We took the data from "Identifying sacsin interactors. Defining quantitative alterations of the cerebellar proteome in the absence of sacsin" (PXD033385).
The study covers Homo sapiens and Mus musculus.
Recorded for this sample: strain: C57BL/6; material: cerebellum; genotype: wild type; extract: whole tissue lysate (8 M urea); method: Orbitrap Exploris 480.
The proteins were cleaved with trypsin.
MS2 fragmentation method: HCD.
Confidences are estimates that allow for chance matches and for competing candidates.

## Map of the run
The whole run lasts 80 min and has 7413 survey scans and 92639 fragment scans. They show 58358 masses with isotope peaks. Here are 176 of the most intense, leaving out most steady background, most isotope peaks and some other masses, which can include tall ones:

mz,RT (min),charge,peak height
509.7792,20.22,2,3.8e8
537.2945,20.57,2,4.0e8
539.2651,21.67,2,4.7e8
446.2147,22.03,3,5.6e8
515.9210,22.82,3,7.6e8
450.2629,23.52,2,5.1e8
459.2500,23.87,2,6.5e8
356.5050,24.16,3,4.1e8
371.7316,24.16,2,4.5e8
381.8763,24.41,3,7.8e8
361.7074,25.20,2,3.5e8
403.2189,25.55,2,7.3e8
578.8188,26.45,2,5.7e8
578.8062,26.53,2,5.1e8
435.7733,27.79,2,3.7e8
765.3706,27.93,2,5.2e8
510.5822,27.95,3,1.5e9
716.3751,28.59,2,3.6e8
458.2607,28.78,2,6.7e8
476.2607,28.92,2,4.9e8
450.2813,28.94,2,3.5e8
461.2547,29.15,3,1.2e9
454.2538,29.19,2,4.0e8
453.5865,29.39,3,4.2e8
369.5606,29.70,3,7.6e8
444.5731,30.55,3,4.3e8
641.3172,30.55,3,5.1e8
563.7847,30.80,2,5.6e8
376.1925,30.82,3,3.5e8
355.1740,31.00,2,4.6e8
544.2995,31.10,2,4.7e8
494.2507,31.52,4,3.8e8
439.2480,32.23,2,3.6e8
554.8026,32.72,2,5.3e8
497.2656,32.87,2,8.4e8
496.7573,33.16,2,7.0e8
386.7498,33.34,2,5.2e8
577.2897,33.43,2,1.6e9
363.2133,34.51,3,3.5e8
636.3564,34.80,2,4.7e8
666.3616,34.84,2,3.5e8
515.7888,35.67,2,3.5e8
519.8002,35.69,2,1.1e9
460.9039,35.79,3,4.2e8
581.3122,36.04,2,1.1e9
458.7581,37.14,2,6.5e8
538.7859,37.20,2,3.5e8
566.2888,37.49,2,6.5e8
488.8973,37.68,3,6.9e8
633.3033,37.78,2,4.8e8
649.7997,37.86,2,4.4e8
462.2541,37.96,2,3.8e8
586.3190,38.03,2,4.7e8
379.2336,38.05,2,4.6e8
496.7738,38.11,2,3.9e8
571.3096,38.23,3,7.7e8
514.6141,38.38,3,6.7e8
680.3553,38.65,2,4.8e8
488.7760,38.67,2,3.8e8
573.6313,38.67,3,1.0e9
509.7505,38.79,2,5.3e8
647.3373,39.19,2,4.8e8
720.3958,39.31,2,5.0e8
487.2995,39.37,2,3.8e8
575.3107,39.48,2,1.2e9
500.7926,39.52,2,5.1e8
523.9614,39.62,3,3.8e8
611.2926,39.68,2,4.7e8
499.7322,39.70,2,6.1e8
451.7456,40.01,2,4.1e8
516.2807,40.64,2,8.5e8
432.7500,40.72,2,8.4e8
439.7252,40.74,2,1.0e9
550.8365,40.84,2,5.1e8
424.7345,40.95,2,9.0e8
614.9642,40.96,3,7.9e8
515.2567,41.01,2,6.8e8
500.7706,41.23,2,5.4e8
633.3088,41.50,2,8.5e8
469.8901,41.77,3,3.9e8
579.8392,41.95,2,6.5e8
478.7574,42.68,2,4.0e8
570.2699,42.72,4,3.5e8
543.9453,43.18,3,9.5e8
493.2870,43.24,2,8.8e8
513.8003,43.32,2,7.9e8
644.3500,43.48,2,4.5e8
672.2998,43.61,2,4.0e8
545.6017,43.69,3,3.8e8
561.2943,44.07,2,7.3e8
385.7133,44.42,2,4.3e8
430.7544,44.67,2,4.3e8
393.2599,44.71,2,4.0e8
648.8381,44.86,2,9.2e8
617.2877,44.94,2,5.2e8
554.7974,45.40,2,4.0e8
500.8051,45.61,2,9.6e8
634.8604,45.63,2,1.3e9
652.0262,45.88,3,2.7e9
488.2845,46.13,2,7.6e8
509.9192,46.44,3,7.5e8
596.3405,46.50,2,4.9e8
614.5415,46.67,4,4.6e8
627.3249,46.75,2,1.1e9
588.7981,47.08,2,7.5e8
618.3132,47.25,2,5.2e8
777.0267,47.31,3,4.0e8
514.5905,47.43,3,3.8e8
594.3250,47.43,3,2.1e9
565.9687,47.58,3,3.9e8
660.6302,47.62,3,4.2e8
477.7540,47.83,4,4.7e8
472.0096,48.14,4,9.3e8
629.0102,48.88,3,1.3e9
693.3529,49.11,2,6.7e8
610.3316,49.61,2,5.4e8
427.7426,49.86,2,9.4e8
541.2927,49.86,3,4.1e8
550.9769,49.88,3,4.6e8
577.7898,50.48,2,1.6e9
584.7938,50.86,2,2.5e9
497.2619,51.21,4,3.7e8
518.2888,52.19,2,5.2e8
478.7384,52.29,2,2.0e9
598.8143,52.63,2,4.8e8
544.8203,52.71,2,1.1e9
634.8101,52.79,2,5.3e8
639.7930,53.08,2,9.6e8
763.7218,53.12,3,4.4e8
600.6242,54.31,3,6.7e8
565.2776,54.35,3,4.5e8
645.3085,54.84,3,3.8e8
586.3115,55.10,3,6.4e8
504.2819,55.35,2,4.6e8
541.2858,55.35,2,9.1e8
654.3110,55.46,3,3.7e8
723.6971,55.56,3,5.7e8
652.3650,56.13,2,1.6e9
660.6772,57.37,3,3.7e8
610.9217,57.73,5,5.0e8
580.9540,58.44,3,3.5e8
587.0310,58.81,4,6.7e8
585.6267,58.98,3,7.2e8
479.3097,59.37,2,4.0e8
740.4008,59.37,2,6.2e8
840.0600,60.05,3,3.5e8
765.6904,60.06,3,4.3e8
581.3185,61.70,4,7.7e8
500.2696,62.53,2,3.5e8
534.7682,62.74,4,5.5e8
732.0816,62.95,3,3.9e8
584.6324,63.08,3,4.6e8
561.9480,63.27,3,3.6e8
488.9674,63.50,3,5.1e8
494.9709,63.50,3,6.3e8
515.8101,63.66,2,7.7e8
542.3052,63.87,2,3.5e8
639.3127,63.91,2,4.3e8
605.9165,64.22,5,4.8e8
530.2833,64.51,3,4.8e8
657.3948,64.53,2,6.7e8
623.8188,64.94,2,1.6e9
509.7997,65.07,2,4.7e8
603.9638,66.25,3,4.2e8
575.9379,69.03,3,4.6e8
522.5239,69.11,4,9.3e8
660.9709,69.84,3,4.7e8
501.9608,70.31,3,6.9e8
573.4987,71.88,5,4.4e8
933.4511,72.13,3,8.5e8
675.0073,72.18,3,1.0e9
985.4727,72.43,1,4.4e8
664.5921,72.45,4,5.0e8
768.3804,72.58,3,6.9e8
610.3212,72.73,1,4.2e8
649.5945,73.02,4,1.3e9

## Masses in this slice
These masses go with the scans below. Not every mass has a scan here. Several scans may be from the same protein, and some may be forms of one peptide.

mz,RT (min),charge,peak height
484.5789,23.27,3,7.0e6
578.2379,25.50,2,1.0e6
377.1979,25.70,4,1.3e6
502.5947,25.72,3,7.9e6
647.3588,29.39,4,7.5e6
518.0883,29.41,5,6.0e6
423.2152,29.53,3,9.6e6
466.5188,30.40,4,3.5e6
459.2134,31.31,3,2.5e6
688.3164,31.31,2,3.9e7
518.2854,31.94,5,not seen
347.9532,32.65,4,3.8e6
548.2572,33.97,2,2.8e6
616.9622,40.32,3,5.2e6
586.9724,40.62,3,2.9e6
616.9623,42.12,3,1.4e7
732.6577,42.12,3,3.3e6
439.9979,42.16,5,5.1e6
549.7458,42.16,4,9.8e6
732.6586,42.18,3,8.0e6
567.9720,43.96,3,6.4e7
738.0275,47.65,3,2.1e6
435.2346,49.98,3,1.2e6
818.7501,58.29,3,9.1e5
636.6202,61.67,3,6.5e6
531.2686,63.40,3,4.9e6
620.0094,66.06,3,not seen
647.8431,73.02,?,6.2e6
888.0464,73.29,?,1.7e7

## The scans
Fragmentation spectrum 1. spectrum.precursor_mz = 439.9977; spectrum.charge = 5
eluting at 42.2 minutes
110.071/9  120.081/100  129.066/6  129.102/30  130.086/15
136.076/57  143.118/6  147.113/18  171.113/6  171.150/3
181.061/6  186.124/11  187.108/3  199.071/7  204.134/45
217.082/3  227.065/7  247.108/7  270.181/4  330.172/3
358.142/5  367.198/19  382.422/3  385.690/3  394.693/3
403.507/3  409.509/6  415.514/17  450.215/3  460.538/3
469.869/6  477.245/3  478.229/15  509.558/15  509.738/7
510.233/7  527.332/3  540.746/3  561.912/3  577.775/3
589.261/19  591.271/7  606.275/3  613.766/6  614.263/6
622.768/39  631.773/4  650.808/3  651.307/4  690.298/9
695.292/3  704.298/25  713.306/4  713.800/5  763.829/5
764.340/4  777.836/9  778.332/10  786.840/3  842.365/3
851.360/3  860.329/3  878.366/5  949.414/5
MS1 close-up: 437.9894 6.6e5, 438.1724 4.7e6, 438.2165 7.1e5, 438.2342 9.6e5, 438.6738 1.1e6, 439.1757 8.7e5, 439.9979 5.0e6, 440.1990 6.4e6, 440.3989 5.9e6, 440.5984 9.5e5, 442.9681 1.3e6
Assignment: EDTEEHHLRDYFEQYGK 99%
Fragment annotation: 110.071 = H immonium, 120.081 = F immonium, 129.102 = y1-H2O, 130.086 = y1-NH3, 136.076 = Y immonium, 147.113 = y1, 186.124 = y2-H2O, 187.108 = y2-NH3, 204.134 = y2, 217.082 = a2, 227.065 = b2-H2O, 367.198 = y3, 477.245 = y4-H2O, 478.229 = y4-NH3, 622.768 = b10-H2O(2+), 631.773 = b10(2+), 651.307 = y15(3+), 704.298 = b11-H2O(2+), 713.306 = b11(2+), 777.836 = b12-H2O(2+), 778.332 = b12-NH3(2+), 786.840 = b12(2+), 851.360 = b13(2+)

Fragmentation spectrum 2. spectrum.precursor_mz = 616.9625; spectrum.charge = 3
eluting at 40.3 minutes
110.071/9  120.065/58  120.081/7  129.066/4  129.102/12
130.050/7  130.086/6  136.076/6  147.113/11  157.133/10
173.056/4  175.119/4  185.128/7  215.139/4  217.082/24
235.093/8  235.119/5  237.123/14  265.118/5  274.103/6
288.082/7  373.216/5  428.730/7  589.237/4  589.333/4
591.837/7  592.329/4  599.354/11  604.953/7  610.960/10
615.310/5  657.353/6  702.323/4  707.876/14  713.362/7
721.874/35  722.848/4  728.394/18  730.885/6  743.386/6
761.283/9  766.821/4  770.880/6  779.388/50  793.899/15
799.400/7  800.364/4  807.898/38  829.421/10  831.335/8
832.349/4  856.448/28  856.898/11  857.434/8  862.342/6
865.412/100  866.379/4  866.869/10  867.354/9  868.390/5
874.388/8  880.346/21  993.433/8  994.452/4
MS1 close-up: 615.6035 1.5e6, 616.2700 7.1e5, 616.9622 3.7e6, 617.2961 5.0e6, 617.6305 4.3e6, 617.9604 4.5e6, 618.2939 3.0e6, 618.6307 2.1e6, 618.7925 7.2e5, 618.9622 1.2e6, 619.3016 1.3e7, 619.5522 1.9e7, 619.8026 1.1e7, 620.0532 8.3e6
Assignment: ISRLEEQLGRMEN[Deamidated]GDT 99%
Fragment annotation: 120.065 = y1, 173.056 = internal-N[Deamidated]G, 217.082 = y2-H2O, 235.093 = y2, 274.103 = y3-H2O, 288.082 = internal-N[Deamidated]GD, 428.730 = b7(2+), 591.837 = b10(2+), 599.354 = b5, 610.960 = parent-H2O(3+), 657.353 = b11(2+), 713.362 = b12-NH3(2+), 721.874 = b12(2+), 728.394 = b6, 770.880 = b13-NH3(2+), 779.388 = b13(2+), 807.898 = b14(2+), 856.448 = b7, 856.898 = b15-NH3(2+), 862.342 = y8-H2O, 865.412 = b15(2+), 880.346 = y8, 993.433 = y9

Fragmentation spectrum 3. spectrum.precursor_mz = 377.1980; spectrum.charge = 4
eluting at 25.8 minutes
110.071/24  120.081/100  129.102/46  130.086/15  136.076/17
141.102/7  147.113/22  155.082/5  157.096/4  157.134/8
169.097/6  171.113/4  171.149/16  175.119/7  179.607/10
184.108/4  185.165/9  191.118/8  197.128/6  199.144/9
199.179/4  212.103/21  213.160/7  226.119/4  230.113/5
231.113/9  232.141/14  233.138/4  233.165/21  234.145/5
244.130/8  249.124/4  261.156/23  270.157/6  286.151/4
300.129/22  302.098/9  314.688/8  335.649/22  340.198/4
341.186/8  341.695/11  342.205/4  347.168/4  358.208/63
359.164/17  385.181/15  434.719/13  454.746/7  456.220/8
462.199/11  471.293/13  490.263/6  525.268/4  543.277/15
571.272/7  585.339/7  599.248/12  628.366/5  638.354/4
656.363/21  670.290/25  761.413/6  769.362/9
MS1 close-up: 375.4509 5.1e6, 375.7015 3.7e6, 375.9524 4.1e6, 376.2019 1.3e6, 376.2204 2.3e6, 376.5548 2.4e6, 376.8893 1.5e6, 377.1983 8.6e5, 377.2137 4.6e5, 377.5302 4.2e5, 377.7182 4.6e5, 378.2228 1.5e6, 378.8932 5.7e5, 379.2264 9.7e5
Assignment: RSDPAAFESRLEK 99%
Fragment annotation: 120.081 = F immonium, 129.102 = y1-H2O, 130.086 = y1-NH3, 147.113 = y1, 359.164 = b3, 454.746 = y7(2+), 456.220 = b4, 490.263 = y8(2+), 761.413 = y6

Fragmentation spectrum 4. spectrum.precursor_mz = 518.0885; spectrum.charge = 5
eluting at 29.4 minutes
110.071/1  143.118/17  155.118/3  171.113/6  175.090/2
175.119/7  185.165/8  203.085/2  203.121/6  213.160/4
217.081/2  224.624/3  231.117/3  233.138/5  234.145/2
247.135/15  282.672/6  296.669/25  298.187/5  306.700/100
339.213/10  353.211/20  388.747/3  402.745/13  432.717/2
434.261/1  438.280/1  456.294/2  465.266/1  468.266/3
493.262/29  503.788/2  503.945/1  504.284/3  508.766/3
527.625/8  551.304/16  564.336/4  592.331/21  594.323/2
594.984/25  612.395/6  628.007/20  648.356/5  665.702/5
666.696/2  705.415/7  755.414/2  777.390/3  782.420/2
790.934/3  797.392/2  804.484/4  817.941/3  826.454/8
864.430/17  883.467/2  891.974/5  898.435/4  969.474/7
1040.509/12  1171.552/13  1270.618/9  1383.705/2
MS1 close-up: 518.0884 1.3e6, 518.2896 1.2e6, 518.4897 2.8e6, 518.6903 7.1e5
Assignment: QRAHVIVMAATNRPNSIDPALRR 90%
Fragment annotation: 110.071 = H immonium, 175.090 = internal-MA-CO, 175.119 = y1, 185.165 = internal-VI-CO, 203.085 = internal-MA, 203.121 = internal-VM-CO, 213.160 = internal-VI, 231.117 = internal-VM, 247.135 = b4(2+), 296.669 = b5(2+), 298.187 = y5-NH3(2+), 306.700 = y5(2+), 353.211 = b6(2+), 402.745 = b7(2+), 438.280 = internal-PALR, 465.266 = a4, 468.266 = b8(2+), 493.262 = b4, 503.788 = b9(2+), 503.945 = y13(3+), 504.284 = y13(3+)+i, 527.625 = y14(3+), 551.304 = y15(3+), 564.336 = a5, 592.331 = b5, 594.984 = y16(3+), 612.395 = y5, 628.007 = y17(3+), 665.702 = y18(3+), 705.415 = b6, 755.414 = y13(2+), 782.420 = y14-NH3(2+), 790.934 = y14(2+), 804.484 = b7, 817.941 = y15-NH3(2+), 826.454 = y15(2+), 883.467 = y16-NH3(2+), 891.974 = y16(2+)

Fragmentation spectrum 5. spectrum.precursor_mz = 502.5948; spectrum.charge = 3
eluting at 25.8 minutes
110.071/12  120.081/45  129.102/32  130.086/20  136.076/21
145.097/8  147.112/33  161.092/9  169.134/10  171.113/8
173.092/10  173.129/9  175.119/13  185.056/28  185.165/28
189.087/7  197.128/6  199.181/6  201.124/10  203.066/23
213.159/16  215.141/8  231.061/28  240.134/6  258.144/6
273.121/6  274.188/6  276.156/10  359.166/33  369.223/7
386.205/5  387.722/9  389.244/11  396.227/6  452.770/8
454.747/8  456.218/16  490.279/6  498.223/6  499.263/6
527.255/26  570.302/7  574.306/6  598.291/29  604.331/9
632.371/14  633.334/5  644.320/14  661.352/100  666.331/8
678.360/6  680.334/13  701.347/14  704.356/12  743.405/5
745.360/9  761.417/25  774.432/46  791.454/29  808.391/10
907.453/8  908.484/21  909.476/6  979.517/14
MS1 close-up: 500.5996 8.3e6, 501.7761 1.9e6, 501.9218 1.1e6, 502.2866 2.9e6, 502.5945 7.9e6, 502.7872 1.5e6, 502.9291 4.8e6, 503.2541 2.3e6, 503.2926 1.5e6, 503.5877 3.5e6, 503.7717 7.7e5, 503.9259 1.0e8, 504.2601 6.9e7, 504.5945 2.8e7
The same neutral mass as scan 3, in a different charge state and at about the same time. Recurring here: that scan's b3, b4, y1, y6 and y7(2+).
Assignment: RSDPAAFESRLEK 99%
Fragment annotation: 120.081 = F immonium, 129.102 = y1-H2O, 130.086 = y1-NH3, 147.112 = y1, 240.134 = internal-PAA, 258.144 = y2-H2O, 276.156 = y2, 359.166 = b3, 454.747 = y7(2+), 456.218 = b4, 499.263 = a5, 527.255 = b5, 574.306 = y10(2+), 598.291 = b6, 632.371 = y5, 666.331 = y12-H2O(2+), 680.334 = b12(2+), 743.405 = y6-H2O, 745.360 = b7, 761.417 = y6, 908.484 = y7, 979.517 = y8

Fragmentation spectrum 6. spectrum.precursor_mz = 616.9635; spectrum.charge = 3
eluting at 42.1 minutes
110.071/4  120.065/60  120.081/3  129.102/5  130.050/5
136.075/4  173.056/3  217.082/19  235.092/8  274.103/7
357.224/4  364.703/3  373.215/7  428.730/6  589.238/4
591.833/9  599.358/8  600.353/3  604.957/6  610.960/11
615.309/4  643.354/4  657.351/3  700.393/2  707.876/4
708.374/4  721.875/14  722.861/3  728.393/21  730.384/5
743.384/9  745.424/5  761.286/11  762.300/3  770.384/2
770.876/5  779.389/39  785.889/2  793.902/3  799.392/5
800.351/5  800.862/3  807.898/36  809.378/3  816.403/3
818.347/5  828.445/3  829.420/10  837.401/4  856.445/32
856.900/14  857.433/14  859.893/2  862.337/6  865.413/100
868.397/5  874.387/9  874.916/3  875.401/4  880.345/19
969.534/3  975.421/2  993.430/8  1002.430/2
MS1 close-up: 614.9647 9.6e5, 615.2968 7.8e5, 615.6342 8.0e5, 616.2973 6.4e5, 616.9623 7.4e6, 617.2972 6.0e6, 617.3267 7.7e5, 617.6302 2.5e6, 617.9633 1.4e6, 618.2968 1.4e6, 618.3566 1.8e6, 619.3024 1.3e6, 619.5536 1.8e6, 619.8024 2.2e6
Same precursor as scan 2, but 2 min later. Recurring here: scan 2's b12(2+), b13(2+), b14(2+), b15(2+), y1, y2, y8 and y9.
Assignment: ISRLEEQLGRMEN[Deamidated]GDT 99%
Fragment annotation: 120.065 = y1, 173.056 = internal-N[Deamidated]G, 217.082 = y2-H2O, 235.092 = y2, 274.103 = y3-H2O, 357.224 = b3, 364.703 = b6(2+), 428.730 = b7(2+), 591.833 = b10(2+), 610.960 = parent-H2O(3+), 657.351 = b11(2+), 721.875 = b12(2+), 728.393 = b6, 770.384 = b13-H2O(2+), 770.876 = b13-NH3(2+), 779.389 = b13(2+), 799.392 = b14-NH3(2+), 807.898 = b14(2+), 856.445 = b7, 856.900 = b15-NH3(2+), 859.893 = y15-NH3(2+), 862.337 = y8-H2O, 865.413 = b15(2+), 868.397 = y15(2+), 880.345 = y8, 969.534 = b8, 975.421 = y9-H2O, 993.430 = y9

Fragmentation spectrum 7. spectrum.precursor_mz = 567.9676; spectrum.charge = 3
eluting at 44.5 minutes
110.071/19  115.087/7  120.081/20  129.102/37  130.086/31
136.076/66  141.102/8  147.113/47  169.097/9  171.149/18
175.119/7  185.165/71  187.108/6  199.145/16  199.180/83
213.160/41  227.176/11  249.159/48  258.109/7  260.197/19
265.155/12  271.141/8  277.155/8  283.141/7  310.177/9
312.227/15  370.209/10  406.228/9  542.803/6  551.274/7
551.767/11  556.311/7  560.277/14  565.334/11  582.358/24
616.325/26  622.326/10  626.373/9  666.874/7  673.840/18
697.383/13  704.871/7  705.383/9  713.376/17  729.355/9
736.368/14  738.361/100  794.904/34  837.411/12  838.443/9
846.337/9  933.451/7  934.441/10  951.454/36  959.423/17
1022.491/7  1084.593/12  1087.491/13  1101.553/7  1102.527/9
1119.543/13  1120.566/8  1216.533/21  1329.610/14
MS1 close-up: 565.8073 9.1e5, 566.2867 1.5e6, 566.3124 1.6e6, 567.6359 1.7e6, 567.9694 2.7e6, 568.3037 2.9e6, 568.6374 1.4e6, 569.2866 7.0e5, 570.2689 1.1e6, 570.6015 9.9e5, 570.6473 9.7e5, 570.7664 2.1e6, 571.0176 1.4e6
Assignment: LIEDGRGCEVIQEIK 90%
Fragment annotation: 129.102 = y1-H2O, 130.086 = y1-NH3, 147.113 = y1, 199.180 = a2, 227.176 = b2, 260.197 = y2, 616.325 = y11(2+), 673.840 = y12(2+), 729.355 = y13-H2O(2+), 738.361 = y13(2+), 794.904 = y14(2+)

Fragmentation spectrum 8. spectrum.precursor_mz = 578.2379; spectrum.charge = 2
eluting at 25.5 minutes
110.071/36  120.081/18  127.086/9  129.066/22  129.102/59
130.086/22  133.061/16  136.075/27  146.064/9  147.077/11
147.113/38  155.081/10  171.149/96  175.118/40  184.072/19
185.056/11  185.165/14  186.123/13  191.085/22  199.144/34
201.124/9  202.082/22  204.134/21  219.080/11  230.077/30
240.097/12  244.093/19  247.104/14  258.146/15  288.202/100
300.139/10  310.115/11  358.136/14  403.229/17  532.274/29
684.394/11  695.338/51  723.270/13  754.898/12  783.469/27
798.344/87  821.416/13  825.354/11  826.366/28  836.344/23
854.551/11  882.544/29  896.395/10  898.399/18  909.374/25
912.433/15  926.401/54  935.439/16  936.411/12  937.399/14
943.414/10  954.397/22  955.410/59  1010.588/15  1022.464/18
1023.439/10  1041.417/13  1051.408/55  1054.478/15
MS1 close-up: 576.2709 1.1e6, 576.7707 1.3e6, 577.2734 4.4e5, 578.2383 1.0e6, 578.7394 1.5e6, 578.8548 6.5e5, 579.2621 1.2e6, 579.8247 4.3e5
Assignment: NDQCYEDIR 99%
Fragment annotation: 136.075 = Y immonium, 175.118 = y1, 202.082 = a2, 230.077 = b2, 288.202 = y2, 358.136 = b3, 403.229 = y3, 532.274 = y4, 695.338 = y5, 798.344 = y6, 909.374 = y7-NH3, 926.401 = y7, 1041.417 = y8

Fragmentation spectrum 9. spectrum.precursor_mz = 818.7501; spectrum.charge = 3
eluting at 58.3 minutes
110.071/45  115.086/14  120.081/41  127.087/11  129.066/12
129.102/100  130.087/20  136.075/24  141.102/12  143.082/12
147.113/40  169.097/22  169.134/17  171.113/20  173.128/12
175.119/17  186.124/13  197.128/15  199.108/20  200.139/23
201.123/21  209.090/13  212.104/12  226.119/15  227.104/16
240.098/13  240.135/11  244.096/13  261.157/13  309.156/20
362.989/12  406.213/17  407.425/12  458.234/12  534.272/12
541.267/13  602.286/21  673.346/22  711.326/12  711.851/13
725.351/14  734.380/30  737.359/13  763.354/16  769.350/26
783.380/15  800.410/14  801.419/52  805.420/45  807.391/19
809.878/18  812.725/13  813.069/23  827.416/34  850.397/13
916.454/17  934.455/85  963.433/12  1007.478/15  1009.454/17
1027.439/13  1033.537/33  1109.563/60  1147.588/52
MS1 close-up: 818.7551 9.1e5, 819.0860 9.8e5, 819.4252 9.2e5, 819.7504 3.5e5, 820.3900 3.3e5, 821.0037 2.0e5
Assignment: AKPVFEEPPNPTNVEASLQQMK 99%
Fragment annotation: 120.081 = F immonium, 129.102 = y1-H2O, 130.087 = y1-NH3, 147.113 = y1, 169.134 = internal-PV-CO, 171.113 = internal-PT-CO, 173.128 = internal-SL-CO, 197.128 = internal-PV, 199.108 = internal-PT, 200.139 = b2, 201.123 = internal-SL, 209.090 = internal-EP-H2O, 212.104 = internal-PN, 227.104 = internal-EP, 309.156 = internal-PPN, 406.213 = y3, 534.272 = y4, 541.267 = internal-PTNVE, 602.286 = internal-PVFEE, 673.346 = y12(2+), 734.380 = y6, 801.419 = b7, 805.420 = y7, 813.069 = parent-NH3(3+), 827.416 = y15(2+), 916.454 = y8-H2O, 934.455 = y8, 1033.537 = y9, 1109.563 = b10, 1147.588 = y10

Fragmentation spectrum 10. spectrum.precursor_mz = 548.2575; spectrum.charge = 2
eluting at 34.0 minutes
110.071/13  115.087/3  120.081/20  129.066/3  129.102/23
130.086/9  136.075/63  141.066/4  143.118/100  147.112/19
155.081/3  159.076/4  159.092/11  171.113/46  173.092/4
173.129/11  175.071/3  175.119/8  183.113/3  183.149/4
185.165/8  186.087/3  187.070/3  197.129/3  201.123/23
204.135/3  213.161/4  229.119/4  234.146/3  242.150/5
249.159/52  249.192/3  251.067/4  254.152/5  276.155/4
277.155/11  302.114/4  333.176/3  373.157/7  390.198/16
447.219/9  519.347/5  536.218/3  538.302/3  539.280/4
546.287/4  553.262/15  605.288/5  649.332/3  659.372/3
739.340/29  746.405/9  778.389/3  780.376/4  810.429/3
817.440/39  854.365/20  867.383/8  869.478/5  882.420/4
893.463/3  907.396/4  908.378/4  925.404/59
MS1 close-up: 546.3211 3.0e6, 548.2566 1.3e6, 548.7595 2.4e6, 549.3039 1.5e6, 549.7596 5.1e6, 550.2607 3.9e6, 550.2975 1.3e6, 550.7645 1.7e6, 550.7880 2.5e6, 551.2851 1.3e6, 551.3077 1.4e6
Assignment: AVADWYNEK 99%
Fragment annotation: 129.102 = y1-H2O, 130.086 = y1-NH3, 136.075 = Y immonium, 143.118 = a2, 147.112 = y1, 159.076 = internal-AD-CO, 159.092 = W immonium, 171.113 = b2, 187.070 = internal-AD, 242.150 = b3, 276.155 = y2, 302.114 = internal-DW, 390.198 = y3, 553.262 = y4, 739.340 = y5, 854.365 = y6, 907.396 = y7-H2O, 908.378 = y7-NH3, 925.404 = y7

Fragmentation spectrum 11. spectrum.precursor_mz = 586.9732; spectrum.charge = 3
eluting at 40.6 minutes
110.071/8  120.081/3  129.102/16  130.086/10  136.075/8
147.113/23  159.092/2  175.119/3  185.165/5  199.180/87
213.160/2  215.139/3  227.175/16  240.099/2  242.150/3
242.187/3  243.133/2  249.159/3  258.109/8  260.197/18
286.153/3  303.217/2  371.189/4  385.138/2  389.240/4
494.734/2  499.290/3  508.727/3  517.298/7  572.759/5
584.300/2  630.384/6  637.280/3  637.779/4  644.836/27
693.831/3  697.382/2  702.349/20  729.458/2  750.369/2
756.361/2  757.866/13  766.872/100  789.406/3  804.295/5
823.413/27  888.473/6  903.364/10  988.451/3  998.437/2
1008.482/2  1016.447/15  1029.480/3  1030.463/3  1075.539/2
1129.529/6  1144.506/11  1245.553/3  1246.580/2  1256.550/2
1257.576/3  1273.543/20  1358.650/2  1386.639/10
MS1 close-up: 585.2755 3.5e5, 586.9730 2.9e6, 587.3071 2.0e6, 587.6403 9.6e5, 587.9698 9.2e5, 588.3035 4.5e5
Relative to scan 7, this peptide measures about 57.02 Da heavier. Recurring here: scan 7's b2, y1 and y2. Shifted by that mass, divided by the ion's charge: scan 7's y11(2+) to 644.836, y12(2+) to 702.349, y13(2+) to 766.872, y14(2+) to 823.413.
Assignment: LIEDGRGC[Carbamidomethyl]EVIQEIK 99%
Fragment annotation: 129.102 = y1-H2O, 130.086 = y1-NH3, 147.113 = y1, 185.165 = internal-VI-CO, 199.180 = a2, 213.160 = internal-VI, 215.139 = internal-IE-CO, 227.175 = b2, 240.099 = internal-QE-H2O, 242.150 = internal-IQ, 242.187 = y2-H2O, 243.133 = internal-IE, 258.109 = internal-QE, 260.197 = y2, 389.240 = y3, 499.290 = y4-H2O, 517.298 = y4, 630.384 = y5, 644.836 = y11(2+), 693.831 = y12-NH3(2+), 702.349 = y12(2+), 729.458 = y6, 750.369 = b13(2+), 757.866 = y13-H2O(2+), 766.872 = y13(2+), 823.413 = y14(2+), 1030.463 = b9, 1075.539 = y9, 1129.529 = b10

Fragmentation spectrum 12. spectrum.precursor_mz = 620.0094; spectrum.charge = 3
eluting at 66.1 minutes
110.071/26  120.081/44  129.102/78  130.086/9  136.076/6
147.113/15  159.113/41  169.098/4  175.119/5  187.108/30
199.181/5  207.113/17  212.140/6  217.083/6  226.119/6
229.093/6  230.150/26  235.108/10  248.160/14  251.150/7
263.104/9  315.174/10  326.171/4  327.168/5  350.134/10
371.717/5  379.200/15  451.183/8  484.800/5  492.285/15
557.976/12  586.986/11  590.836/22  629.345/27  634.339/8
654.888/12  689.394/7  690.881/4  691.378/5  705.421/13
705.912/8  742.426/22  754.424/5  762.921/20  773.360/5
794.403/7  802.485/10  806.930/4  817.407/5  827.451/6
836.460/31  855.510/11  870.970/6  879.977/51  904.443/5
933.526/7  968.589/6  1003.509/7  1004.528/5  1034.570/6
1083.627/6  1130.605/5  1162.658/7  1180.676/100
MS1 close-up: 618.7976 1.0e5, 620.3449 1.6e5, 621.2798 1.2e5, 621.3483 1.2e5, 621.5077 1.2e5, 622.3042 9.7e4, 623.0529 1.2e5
Assignment: VSFDTKPDLLLHLMTK 99%
Fragment annotation: 110.071 = H immonium, 120.081 = F immonium, 129.102 = y1-H2O, 130.086 = y1-NH3, 147.113 = y1, 159.113 = a2, 169.098 = b2-H2O, 187.108 = b2, 207.113 = internal-SF-CO, 217.083 = internal-DT, 230.150 = y2-H2O, 235.108 = internal-SF, 248.160 = y2, 251.150 = internal-LH, 263.104 = internal-FD, 315.174 = y5(2+), 326.171 = internal-PDL, 350.134 = internal-SFD, 371.717 = y6(2+), 379.200 = y3, 451.183 = internal-SFDT, 484.800 = y8(2+), 492.285 = y4, 557.976 = y14(3+), 586.986 = y15(3+), 590.836 = y10(2+), 629.345 = y5, 654.888 = y11(2+), 689.394 = internal-PDLLLH, 705.421 = y12(2+), 742.426 = y6, 762.921 = y13(2+), 827.451 = y14-H2O(2+), 836.460 = y14(2+), 855.510 = y7, 870.970 = y15-H2O(2+), 879.977 = y15(2+), 968.589 = y8, 1003.509 = b9, 1083.627 = y9, 1162.658 = y10-H2O, 1180.676 = y10

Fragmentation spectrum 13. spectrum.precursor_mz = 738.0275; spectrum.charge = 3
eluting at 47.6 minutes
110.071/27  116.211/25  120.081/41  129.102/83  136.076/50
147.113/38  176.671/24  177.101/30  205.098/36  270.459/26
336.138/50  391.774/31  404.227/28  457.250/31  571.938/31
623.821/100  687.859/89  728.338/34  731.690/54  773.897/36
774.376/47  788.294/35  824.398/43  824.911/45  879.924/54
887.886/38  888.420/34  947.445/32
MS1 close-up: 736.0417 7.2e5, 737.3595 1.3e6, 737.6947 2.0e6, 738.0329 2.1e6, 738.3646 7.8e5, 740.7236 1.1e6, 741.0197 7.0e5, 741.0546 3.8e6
Assignment: GFMVQTGDPTGTGRGGSSIWAK selected as M+2 90%
Fragment annotation: 120.081 = F immonium, 129.102 = y1-H2O, 147.113 = y1, 177.101 = a2, 205.098 = b2, 336.138 = b3, 404.227 = y3, 687.859 = y14(2+), 731.690 = parent-NH3(3+), 773.897 = y16(2+), 824.398 = y17(2+), 879.924 = y18-NH3(2+), 888.420 = y18(2+)

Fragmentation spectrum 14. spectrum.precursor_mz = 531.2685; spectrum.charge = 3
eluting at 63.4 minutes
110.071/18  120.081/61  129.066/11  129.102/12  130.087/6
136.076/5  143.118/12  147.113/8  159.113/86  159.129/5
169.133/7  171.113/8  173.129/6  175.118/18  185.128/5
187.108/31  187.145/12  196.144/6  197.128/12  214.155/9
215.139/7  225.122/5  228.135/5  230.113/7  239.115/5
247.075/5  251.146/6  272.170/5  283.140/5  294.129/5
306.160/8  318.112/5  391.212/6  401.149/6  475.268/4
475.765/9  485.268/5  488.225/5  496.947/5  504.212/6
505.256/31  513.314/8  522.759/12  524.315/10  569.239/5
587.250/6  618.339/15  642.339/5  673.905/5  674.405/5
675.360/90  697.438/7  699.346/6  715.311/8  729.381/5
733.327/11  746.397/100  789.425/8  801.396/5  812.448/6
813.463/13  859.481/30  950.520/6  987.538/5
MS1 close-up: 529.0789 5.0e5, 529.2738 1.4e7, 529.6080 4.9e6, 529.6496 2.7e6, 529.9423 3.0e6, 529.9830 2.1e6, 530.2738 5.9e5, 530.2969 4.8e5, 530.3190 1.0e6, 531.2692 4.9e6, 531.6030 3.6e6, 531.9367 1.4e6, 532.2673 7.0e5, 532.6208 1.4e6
Assignment: SVMDATQIAGLNCLR 99%
Fragment annotation: 129.066 = internal-AG, 143.118 = internal-GL-CO, 159.113 = a2, 171.113 = internal-GL, 175.118 = y1, 185.128 = internal-IA, 187.108 = b2, 228.135 = internal-LN, 230.113 = internal-TQ, 247.075 = internal-MD, 318.112 = internal-MDA, 391.212 = y3, 488.225 = y4-NH3, 504.212 = b5, 505.256 = y4, 587.250 = b6-H2O, 618.339 = y5, 675.360 = y6, 715.311 = b7-H2O, 746.397 = y7, 859.481 = y8, 987.538 = y9

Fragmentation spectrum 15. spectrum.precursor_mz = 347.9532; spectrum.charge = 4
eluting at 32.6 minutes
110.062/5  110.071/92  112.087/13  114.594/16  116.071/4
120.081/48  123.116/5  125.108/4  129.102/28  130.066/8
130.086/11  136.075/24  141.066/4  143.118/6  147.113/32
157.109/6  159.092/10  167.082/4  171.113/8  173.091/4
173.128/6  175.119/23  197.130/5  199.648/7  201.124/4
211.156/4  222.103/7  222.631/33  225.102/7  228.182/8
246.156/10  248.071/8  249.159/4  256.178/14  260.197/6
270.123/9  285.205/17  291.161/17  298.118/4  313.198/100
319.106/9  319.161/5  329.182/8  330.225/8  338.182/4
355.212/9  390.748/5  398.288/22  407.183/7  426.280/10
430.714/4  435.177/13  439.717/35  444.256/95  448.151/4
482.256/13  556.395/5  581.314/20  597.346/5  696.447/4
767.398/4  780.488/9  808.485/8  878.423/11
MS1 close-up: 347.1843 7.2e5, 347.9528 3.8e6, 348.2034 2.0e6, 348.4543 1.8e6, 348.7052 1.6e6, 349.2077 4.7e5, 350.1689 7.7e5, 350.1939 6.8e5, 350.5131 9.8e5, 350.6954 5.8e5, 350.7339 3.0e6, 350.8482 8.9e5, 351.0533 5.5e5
Assignment: RVGIIT[Dehydrated]WHPTAR 85% / other 15%
Fragment annotation: 110.071 = H immonium, 112.087 = R-NH3 immonium, 120.081 = b2-NH3(2+), 143.118 = internal-GI-CO, 157.109 = y1-H2O, 159.092 = W immonium, 171.113 = internal-GI, 173.091 = internal-TA, 175.119 = y1, 197.130 = internal-IT[Dehydrated], 222.631 = y4(2+), 228.182 = a2, 246.156 = y2, 256.178 = b2, 270.123 = internal-T[Dehydrated]W, 285.205 = a3, 291.161 = y5(2+), 313.198 = b3, 398.288 = a4, 407.183 = internal-T[Dehydrated]WH, 426.280 = b4, 444.256 = y4, 482.256 = y8(2+), 581.314 = y5, 767.398 = y6, 780.488 = a7, 808.485 = b7

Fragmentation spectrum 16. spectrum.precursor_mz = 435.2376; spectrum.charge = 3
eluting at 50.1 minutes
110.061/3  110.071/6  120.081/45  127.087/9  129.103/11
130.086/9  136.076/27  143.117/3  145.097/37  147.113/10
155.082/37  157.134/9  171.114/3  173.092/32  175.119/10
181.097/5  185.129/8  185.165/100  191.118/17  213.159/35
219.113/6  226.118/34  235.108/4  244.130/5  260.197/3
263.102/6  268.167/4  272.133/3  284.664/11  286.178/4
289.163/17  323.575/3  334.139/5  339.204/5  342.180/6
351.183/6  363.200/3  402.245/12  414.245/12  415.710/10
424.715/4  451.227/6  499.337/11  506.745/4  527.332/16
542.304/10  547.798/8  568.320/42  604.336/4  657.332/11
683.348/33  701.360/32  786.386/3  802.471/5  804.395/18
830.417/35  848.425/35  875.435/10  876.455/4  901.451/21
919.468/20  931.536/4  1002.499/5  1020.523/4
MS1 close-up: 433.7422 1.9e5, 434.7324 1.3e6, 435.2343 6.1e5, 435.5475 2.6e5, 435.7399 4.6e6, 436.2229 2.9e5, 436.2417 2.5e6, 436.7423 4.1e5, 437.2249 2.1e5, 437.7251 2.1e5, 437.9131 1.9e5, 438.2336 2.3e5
Assignment: VLATAFD[Dehydrated]TTLGGR 40% / VLATAFDTT[Dehydrated]LGGR 25% / VLATAFDT[Dehydrated]TLGGR 25%
The fragments leave the site open.
Fragment annotation, taking the likeliest candidate: 120.081 = F immonium, 143.117 = internal-LG-CO, 145.097 = internal-AT-CO, 155.082 = internal-AT-H2O, 157.134 = internal-LA-CO, 171.114 = internal-LG, 173.092 = internal-AT, 175.119 = y1, 185.129 = internal-LA, 185.165 = a2, 191.118 = internal-AF-CO, 213.159 = b2, 219.113 = internal-AF, 226.118 = internal-ATA-H2O, 244.130 = internal-ATA, 268.167 = internal-LAT-H2O, 272.133 = y3-NH3, 286.178 = internal-LAT, 289.163 = y3, 342.180 = y7-H2O(2+), 351.183 = y7(2+), 402.245 = y4, 415.710 = y8-H2O(2+), 424.715 = y8(2+), 451.227 = y9-H2O(2+), 604.336 = y6, 683.348 = y7-H2O, 701.360 = y7, 830.417 = y8-H2O, 848.425 = y8, 901.451 = y9-H2O, 919.468 = y9, 1002.499 = y10-H2O, 1020.523 = y10

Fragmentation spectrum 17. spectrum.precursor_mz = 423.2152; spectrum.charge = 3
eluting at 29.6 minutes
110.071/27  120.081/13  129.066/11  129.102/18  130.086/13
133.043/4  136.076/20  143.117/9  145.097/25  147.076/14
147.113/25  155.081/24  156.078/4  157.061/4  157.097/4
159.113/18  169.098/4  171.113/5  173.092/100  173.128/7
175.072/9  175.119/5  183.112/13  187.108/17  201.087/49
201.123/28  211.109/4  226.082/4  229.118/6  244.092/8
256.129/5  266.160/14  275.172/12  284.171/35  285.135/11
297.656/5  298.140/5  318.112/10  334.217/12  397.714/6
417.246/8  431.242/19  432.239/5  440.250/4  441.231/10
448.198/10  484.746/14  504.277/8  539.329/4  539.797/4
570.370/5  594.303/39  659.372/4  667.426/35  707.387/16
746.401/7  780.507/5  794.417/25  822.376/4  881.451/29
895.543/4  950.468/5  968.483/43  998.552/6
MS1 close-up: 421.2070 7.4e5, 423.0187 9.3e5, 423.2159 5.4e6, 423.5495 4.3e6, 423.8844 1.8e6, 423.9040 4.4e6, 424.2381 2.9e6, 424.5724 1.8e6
Assignment: AEVSSSIYFHK 99%
Fragment annotation: 110.071 = H immonium, 120.081 = F immonium, 129.102 = y1-H2O, 130.086 = y1-NH3, 136.076 = Y immonium, 147.076 = internal-SS-CO, 147.113 = y1, 157.061 = internal-SS-H2O, 159.113 = internal-VS-CO, 169.098 = internal-VS-H2O, 173.092 = a2, 173.128 = internal-SI-CO, 175.072 = internal-SS, 183.112 = internal-SI-H2O, 187.108 = internal-VS, 201.087 = b2, 201.123 = internal-SI, 211.109 = internal-EV-H2O, 229.118 = internal-EV, 266.160 = y2-H2O, 284.171 = y2, 285.135 = internal-FH, 297.656 = y4(2+), 397.714 = y6(2+), 431.242 = y3, 441.231 = y7(2+), 448.198 = internal-YFH, 484.746 = y8(2+), 594.303 = y4, 707.387 = y5, 794.417 = y6, 881.451 = y7, 950.468 = y8-H2O, 968.483 = y8

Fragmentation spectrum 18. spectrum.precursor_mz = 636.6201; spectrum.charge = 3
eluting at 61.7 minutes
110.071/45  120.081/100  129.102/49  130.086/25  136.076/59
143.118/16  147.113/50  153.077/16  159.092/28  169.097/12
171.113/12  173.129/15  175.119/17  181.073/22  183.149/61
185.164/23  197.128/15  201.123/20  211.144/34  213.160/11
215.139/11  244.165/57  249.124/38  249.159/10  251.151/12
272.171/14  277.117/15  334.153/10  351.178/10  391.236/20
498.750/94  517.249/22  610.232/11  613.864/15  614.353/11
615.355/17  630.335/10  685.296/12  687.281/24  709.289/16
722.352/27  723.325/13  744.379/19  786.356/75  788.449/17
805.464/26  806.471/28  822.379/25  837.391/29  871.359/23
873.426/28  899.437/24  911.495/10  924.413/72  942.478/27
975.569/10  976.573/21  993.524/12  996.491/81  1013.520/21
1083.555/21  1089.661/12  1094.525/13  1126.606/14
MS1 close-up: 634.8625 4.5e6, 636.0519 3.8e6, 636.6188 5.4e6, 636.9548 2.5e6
Assignment: WNSPAEEGLSDCEVFPK 99%
Fragment annotation: 120.081 = F immonium, 129.102 = y1-H2O, 130.086 = y1-NH3, 147.113 = y1, 159.092 = W immonium, 244.165 = y2, 391.236 = y3, 685.296 = b6, 722.352 = y6, 837.391 = y7, 871.359 = b8, 924.413 = y8, 1094.525 = y10

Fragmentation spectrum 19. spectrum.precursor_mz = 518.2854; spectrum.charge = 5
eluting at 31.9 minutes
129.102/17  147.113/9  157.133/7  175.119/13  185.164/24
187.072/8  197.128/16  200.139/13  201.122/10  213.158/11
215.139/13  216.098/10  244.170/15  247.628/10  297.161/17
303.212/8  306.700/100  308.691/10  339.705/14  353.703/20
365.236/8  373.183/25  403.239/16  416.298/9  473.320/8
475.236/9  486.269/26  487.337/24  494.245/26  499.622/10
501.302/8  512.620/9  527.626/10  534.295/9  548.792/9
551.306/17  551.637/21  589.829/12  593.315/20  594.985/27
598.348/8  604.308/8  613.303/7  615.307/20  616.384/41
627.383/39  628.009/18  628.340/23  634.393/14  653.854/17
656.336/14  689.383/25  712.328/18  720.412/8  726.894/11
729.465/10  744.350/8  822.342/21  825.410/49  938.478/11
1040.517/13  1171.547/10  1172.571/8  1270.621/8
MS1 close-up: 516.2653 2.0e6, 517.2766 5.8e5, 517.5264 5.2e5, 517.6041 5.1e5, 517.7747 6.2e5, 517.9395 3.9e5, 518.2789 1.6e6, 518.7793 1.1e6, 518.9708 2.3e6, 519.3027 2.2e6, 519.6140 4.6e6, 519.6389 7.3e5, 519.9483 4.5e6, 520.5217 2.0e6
Compared with scan 4, this peptide measures about 0.98 Da heavier. Shared peaks include that scan's y1, y5(2+), y14(3+), y15(3+), y16(3+) and y17(3+). Moved by the same mass, divided by the ion's charge: scan 4's b4 to 494.245, b4(2+) to 247.628, b5 to 593.315, b5(2+) to 297.161, b6(2+) to 353.703.
Assignment: Q[Deamidated]RAHVIVMAATNRPNSIDPALRR 65% / other 35%
Fragment annotation: 175.119 = y1, 247.628 = b4(2+), 297.161 = b5(2+), 306.700 = y5(2+), 353.703 = b6(2+), 403.239 = b7(2+), 494.245 = b4, 527.626 = y14(3+), 551.306 = y15(3+), 551.637 = y15(3+)+i, 593.315 = b5, 594.985 = y16(3+), 628.009 = y17(3+), 628.340 = y17(3+)+i

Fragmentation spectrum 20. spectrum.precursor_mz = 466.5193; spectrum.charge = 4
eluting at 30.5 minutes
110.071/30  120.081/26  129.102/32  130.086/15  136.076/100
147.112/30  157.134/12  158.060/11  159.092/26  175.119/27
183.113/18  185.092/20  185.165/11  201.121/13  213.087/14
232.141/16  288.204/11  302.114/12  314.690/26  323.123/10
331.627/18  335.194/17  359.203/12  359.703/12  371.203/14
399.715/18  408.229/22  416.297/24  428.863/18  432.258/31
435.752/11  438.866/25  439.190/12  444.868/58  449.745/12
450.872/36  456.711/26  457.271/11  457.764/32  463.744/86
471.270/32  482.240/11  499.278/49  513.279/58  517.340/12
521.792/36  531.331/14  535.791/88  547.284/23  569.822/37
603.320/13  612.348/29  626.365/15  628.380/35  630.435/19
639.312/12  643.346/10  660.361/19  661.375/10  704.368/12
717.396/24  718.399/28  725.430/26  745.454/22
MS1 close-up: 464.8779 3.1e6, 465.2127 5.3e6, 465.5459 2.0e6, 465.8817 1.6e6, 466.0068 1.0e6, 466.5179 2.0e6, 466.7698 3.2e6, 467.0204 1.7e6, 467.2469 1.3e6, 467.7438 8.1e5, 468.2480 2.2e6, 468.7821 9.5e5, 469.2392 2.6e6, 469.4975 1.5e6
Assignment: RRQLDEQVLLLQHSK 99%
Fragment annotation: 110.071 = H immonium, 129.102 = y1-H2O, 130.086 = y1-NH3, 147.112 = y1, 335.194 = b5(2+), 371.203 = y3, 399.715 = b6(2+), 463.744 = b7(2+), 482.240 = y4-NH3, 513.279 = b8(2+), 569.822 = b9(2+), 612.348 = y5, 626.365 = b10(2+), 725.430 = y6

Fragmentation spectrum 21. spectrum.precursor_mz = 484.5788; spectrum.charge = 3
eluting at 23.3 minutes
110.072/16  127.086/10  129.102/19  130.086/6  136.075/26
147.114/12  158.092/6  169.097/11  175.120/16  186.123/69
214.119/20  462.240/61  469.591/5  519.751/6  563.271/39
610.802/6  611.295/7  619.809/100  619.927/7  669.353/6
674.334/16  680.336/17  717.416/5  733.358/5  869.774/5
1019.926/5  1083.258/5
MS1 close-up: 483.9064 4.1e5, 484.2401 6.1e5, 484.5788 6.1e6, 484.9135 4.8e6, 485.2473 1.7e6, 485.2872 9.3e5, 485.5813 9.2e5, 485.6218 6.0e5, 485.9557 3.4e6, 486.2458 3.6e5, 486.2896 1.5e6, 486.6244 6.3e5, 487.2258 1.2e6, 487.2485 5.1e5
Assignment: NVLSDSRPASYSR 99%
Fragment annotation: 136.075 = Y immonium, 158.092 = y1-NH3, 169.097 = internal-PA, 175.120 = y1, 186.123 = a2, 214.119 = b2, 462.240 = y8(2+), 519.751 = y9(2+), 563.271 = y10(2+), 610.802 = y11-H2O(2+), 611.295 = y11-NH3(2+), 619.809 = y11(2+), 669.353 = y12(2+), 680.336 = y6

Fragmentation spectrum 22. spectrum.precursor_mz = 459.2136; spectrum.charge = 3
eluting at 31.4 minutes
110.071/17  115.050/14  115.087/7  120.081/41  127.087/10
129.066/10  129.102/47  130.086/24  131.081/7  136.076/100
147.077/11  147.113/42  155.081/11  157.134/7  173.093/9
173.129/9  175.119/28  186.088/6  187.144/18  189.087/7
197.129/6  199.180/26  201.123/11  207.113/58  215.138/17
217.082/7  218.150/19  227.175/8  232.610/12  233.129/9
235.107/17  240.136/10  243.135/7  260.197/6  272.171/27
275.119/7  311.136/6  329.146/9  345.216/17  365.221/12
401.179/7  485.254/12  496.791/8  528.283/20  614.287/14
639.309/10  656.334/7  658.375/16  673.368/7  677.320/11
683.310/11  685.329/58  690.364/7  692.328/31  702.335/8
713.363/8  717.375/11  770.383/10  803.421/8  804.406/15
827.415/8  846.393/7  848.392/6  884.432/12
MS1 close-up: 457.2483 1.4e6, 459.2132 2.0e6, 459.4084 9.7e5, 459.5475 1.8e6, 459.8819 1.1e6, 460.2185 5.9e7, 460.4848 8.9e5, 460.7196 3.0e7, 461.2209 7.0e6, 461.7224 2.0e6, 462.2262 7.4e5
Assignment: SSGPYGGGGQYFAK 99%
Fragment annotation: 120.081 = F immonium, 129.102 = y1-H2O, 130.086 = y1-NH3, 136.076 = Y immonium, 147.077 = a2, 147.113 = y1, 201.123 = y2-NH3, 218.150 = y2, 311.136 = b4-H2O, 329.146 = b4, 365.221 = y3, 528.283 = y4, 639.309 = y5-NH3, 656.334 = y5, 713.363 = y6, 770.383 = y7, 827.415 = y8, 884.432 = y9

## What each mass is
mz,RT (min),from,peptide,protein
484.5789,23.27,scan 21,NVLSDSRPASYSR,Coro1b
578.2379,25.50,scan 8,NDQCYEDIR,Coro1b
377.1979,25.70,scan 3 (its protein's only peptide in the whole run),RSDPAAFESRLEK,Atpaf1 (rests on one peptide)
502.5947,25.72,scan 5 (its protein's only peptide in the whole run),RSDPAAFESRLEK,Atpaf1 (rests on one peptide)
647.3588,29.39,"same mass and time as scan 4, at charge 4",QRAHVIVMAATNRPNSIDPALRR,Vcp
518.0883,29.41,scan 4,QRAHVIVMAATNRPNSIDPALRR,Vcp
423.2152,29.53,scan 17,AEVSSSIYFHK,Gpr37l1
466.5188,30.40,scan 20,RRQLDEQVLLLQHSK,Pakap
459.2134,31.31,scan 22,SSGPYGGGGQYFAK,Hnrnpa1 (or a close relative)
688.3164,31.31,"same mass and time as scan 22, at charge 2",SSGPYGGGGQYFAK,Hnrnpa1 (or a close relative)
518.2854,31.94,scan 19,Q[Deamidated]RAHVIVMAATNRPNSIDPALRR (uncertain),"Vcp, if the peptide is right"
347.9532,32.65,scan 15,RVGIIT[Dehydrated]WHPTAR,Coro1b
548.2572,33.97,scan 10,AVADWYNEK,RO60
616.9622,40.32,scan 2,ISRLEEQLGRMEN[Deamidated]GDT,Coro1b
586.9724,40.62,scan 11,LIEDGRGC[Carbamidomethyl]EVIQEIK,RO60
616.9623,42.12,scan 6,ISRLEEQLGRMEN[Deamidated]GDT,Coro1b
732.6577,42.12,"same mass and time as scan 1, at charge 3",EDTEEHHLRDYFEQYGK,Hnrnpa1 (or a close relative)
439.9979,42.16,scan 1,EDTEEHHLRDYFEQYGK,Hnrnpa1 (or a close relative)
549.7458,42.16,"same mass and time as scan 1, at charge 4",EDTEEHHLRDYFEQYGK,Hnrnpa1 (or a close relative)
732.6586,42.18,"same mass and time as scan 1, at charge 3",EDTEEHHLRDYFEQYGK,Hnrnpa1 (or a close relative)
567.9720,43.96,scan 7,LIEDGRGCEVIQEIK,RO60
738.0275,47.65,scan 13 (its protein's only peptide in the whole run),GFMVQTGDPTGTGRGGSSIWAK selected as M+2,Ppil3 (rests on one peptide)
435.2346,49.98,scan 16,VLATAFD[Dehydrated]TTLGGR (site uncertain),Hspa4
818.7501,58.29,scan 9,AKPVFEEPPNPTNVEASLQQMK,Tmod2
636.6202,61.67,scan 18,WNSPAEEGLSDCEVFPK,Hspa4
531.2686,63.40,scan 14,SVMDATQIAGLNCLR,Hspa4
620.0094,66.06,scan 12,VSFDTKPDLLLHLMTK,Trpm3
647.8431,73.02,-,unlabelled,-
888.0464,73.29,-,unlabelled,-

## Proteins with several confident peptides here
- Scans 1 and 22: 2 peptides of Heterogeneous nuclear ribonucleoprotein A1 (Hnrnpa1, P49312). These scans cover residues 114-130 and 285-298 of its 320 residues. Each could also come from a close relative.
- Scans 2, 6, 8, 15 and 21: 4 peptides of Coronin-1B (Coro1b, Q9WUM3). These scans cover residues 22-30, 134-145, 410-422 and 469-484 of its 484 residues.
- Scans 7, 10 and 11: 2 peptides of RNA-binding protein Ro60 (RO60, O08848). These scans cover residues 64-78 and 151-159 of its 538 residues.
- Scans 14, 16 and 18: 3 peptides of Heat shock 70 kDa protein 4 (Hspa4, Q61316). These scans cover residues 155-169, 222-234 and 406-422 of its 841 residues.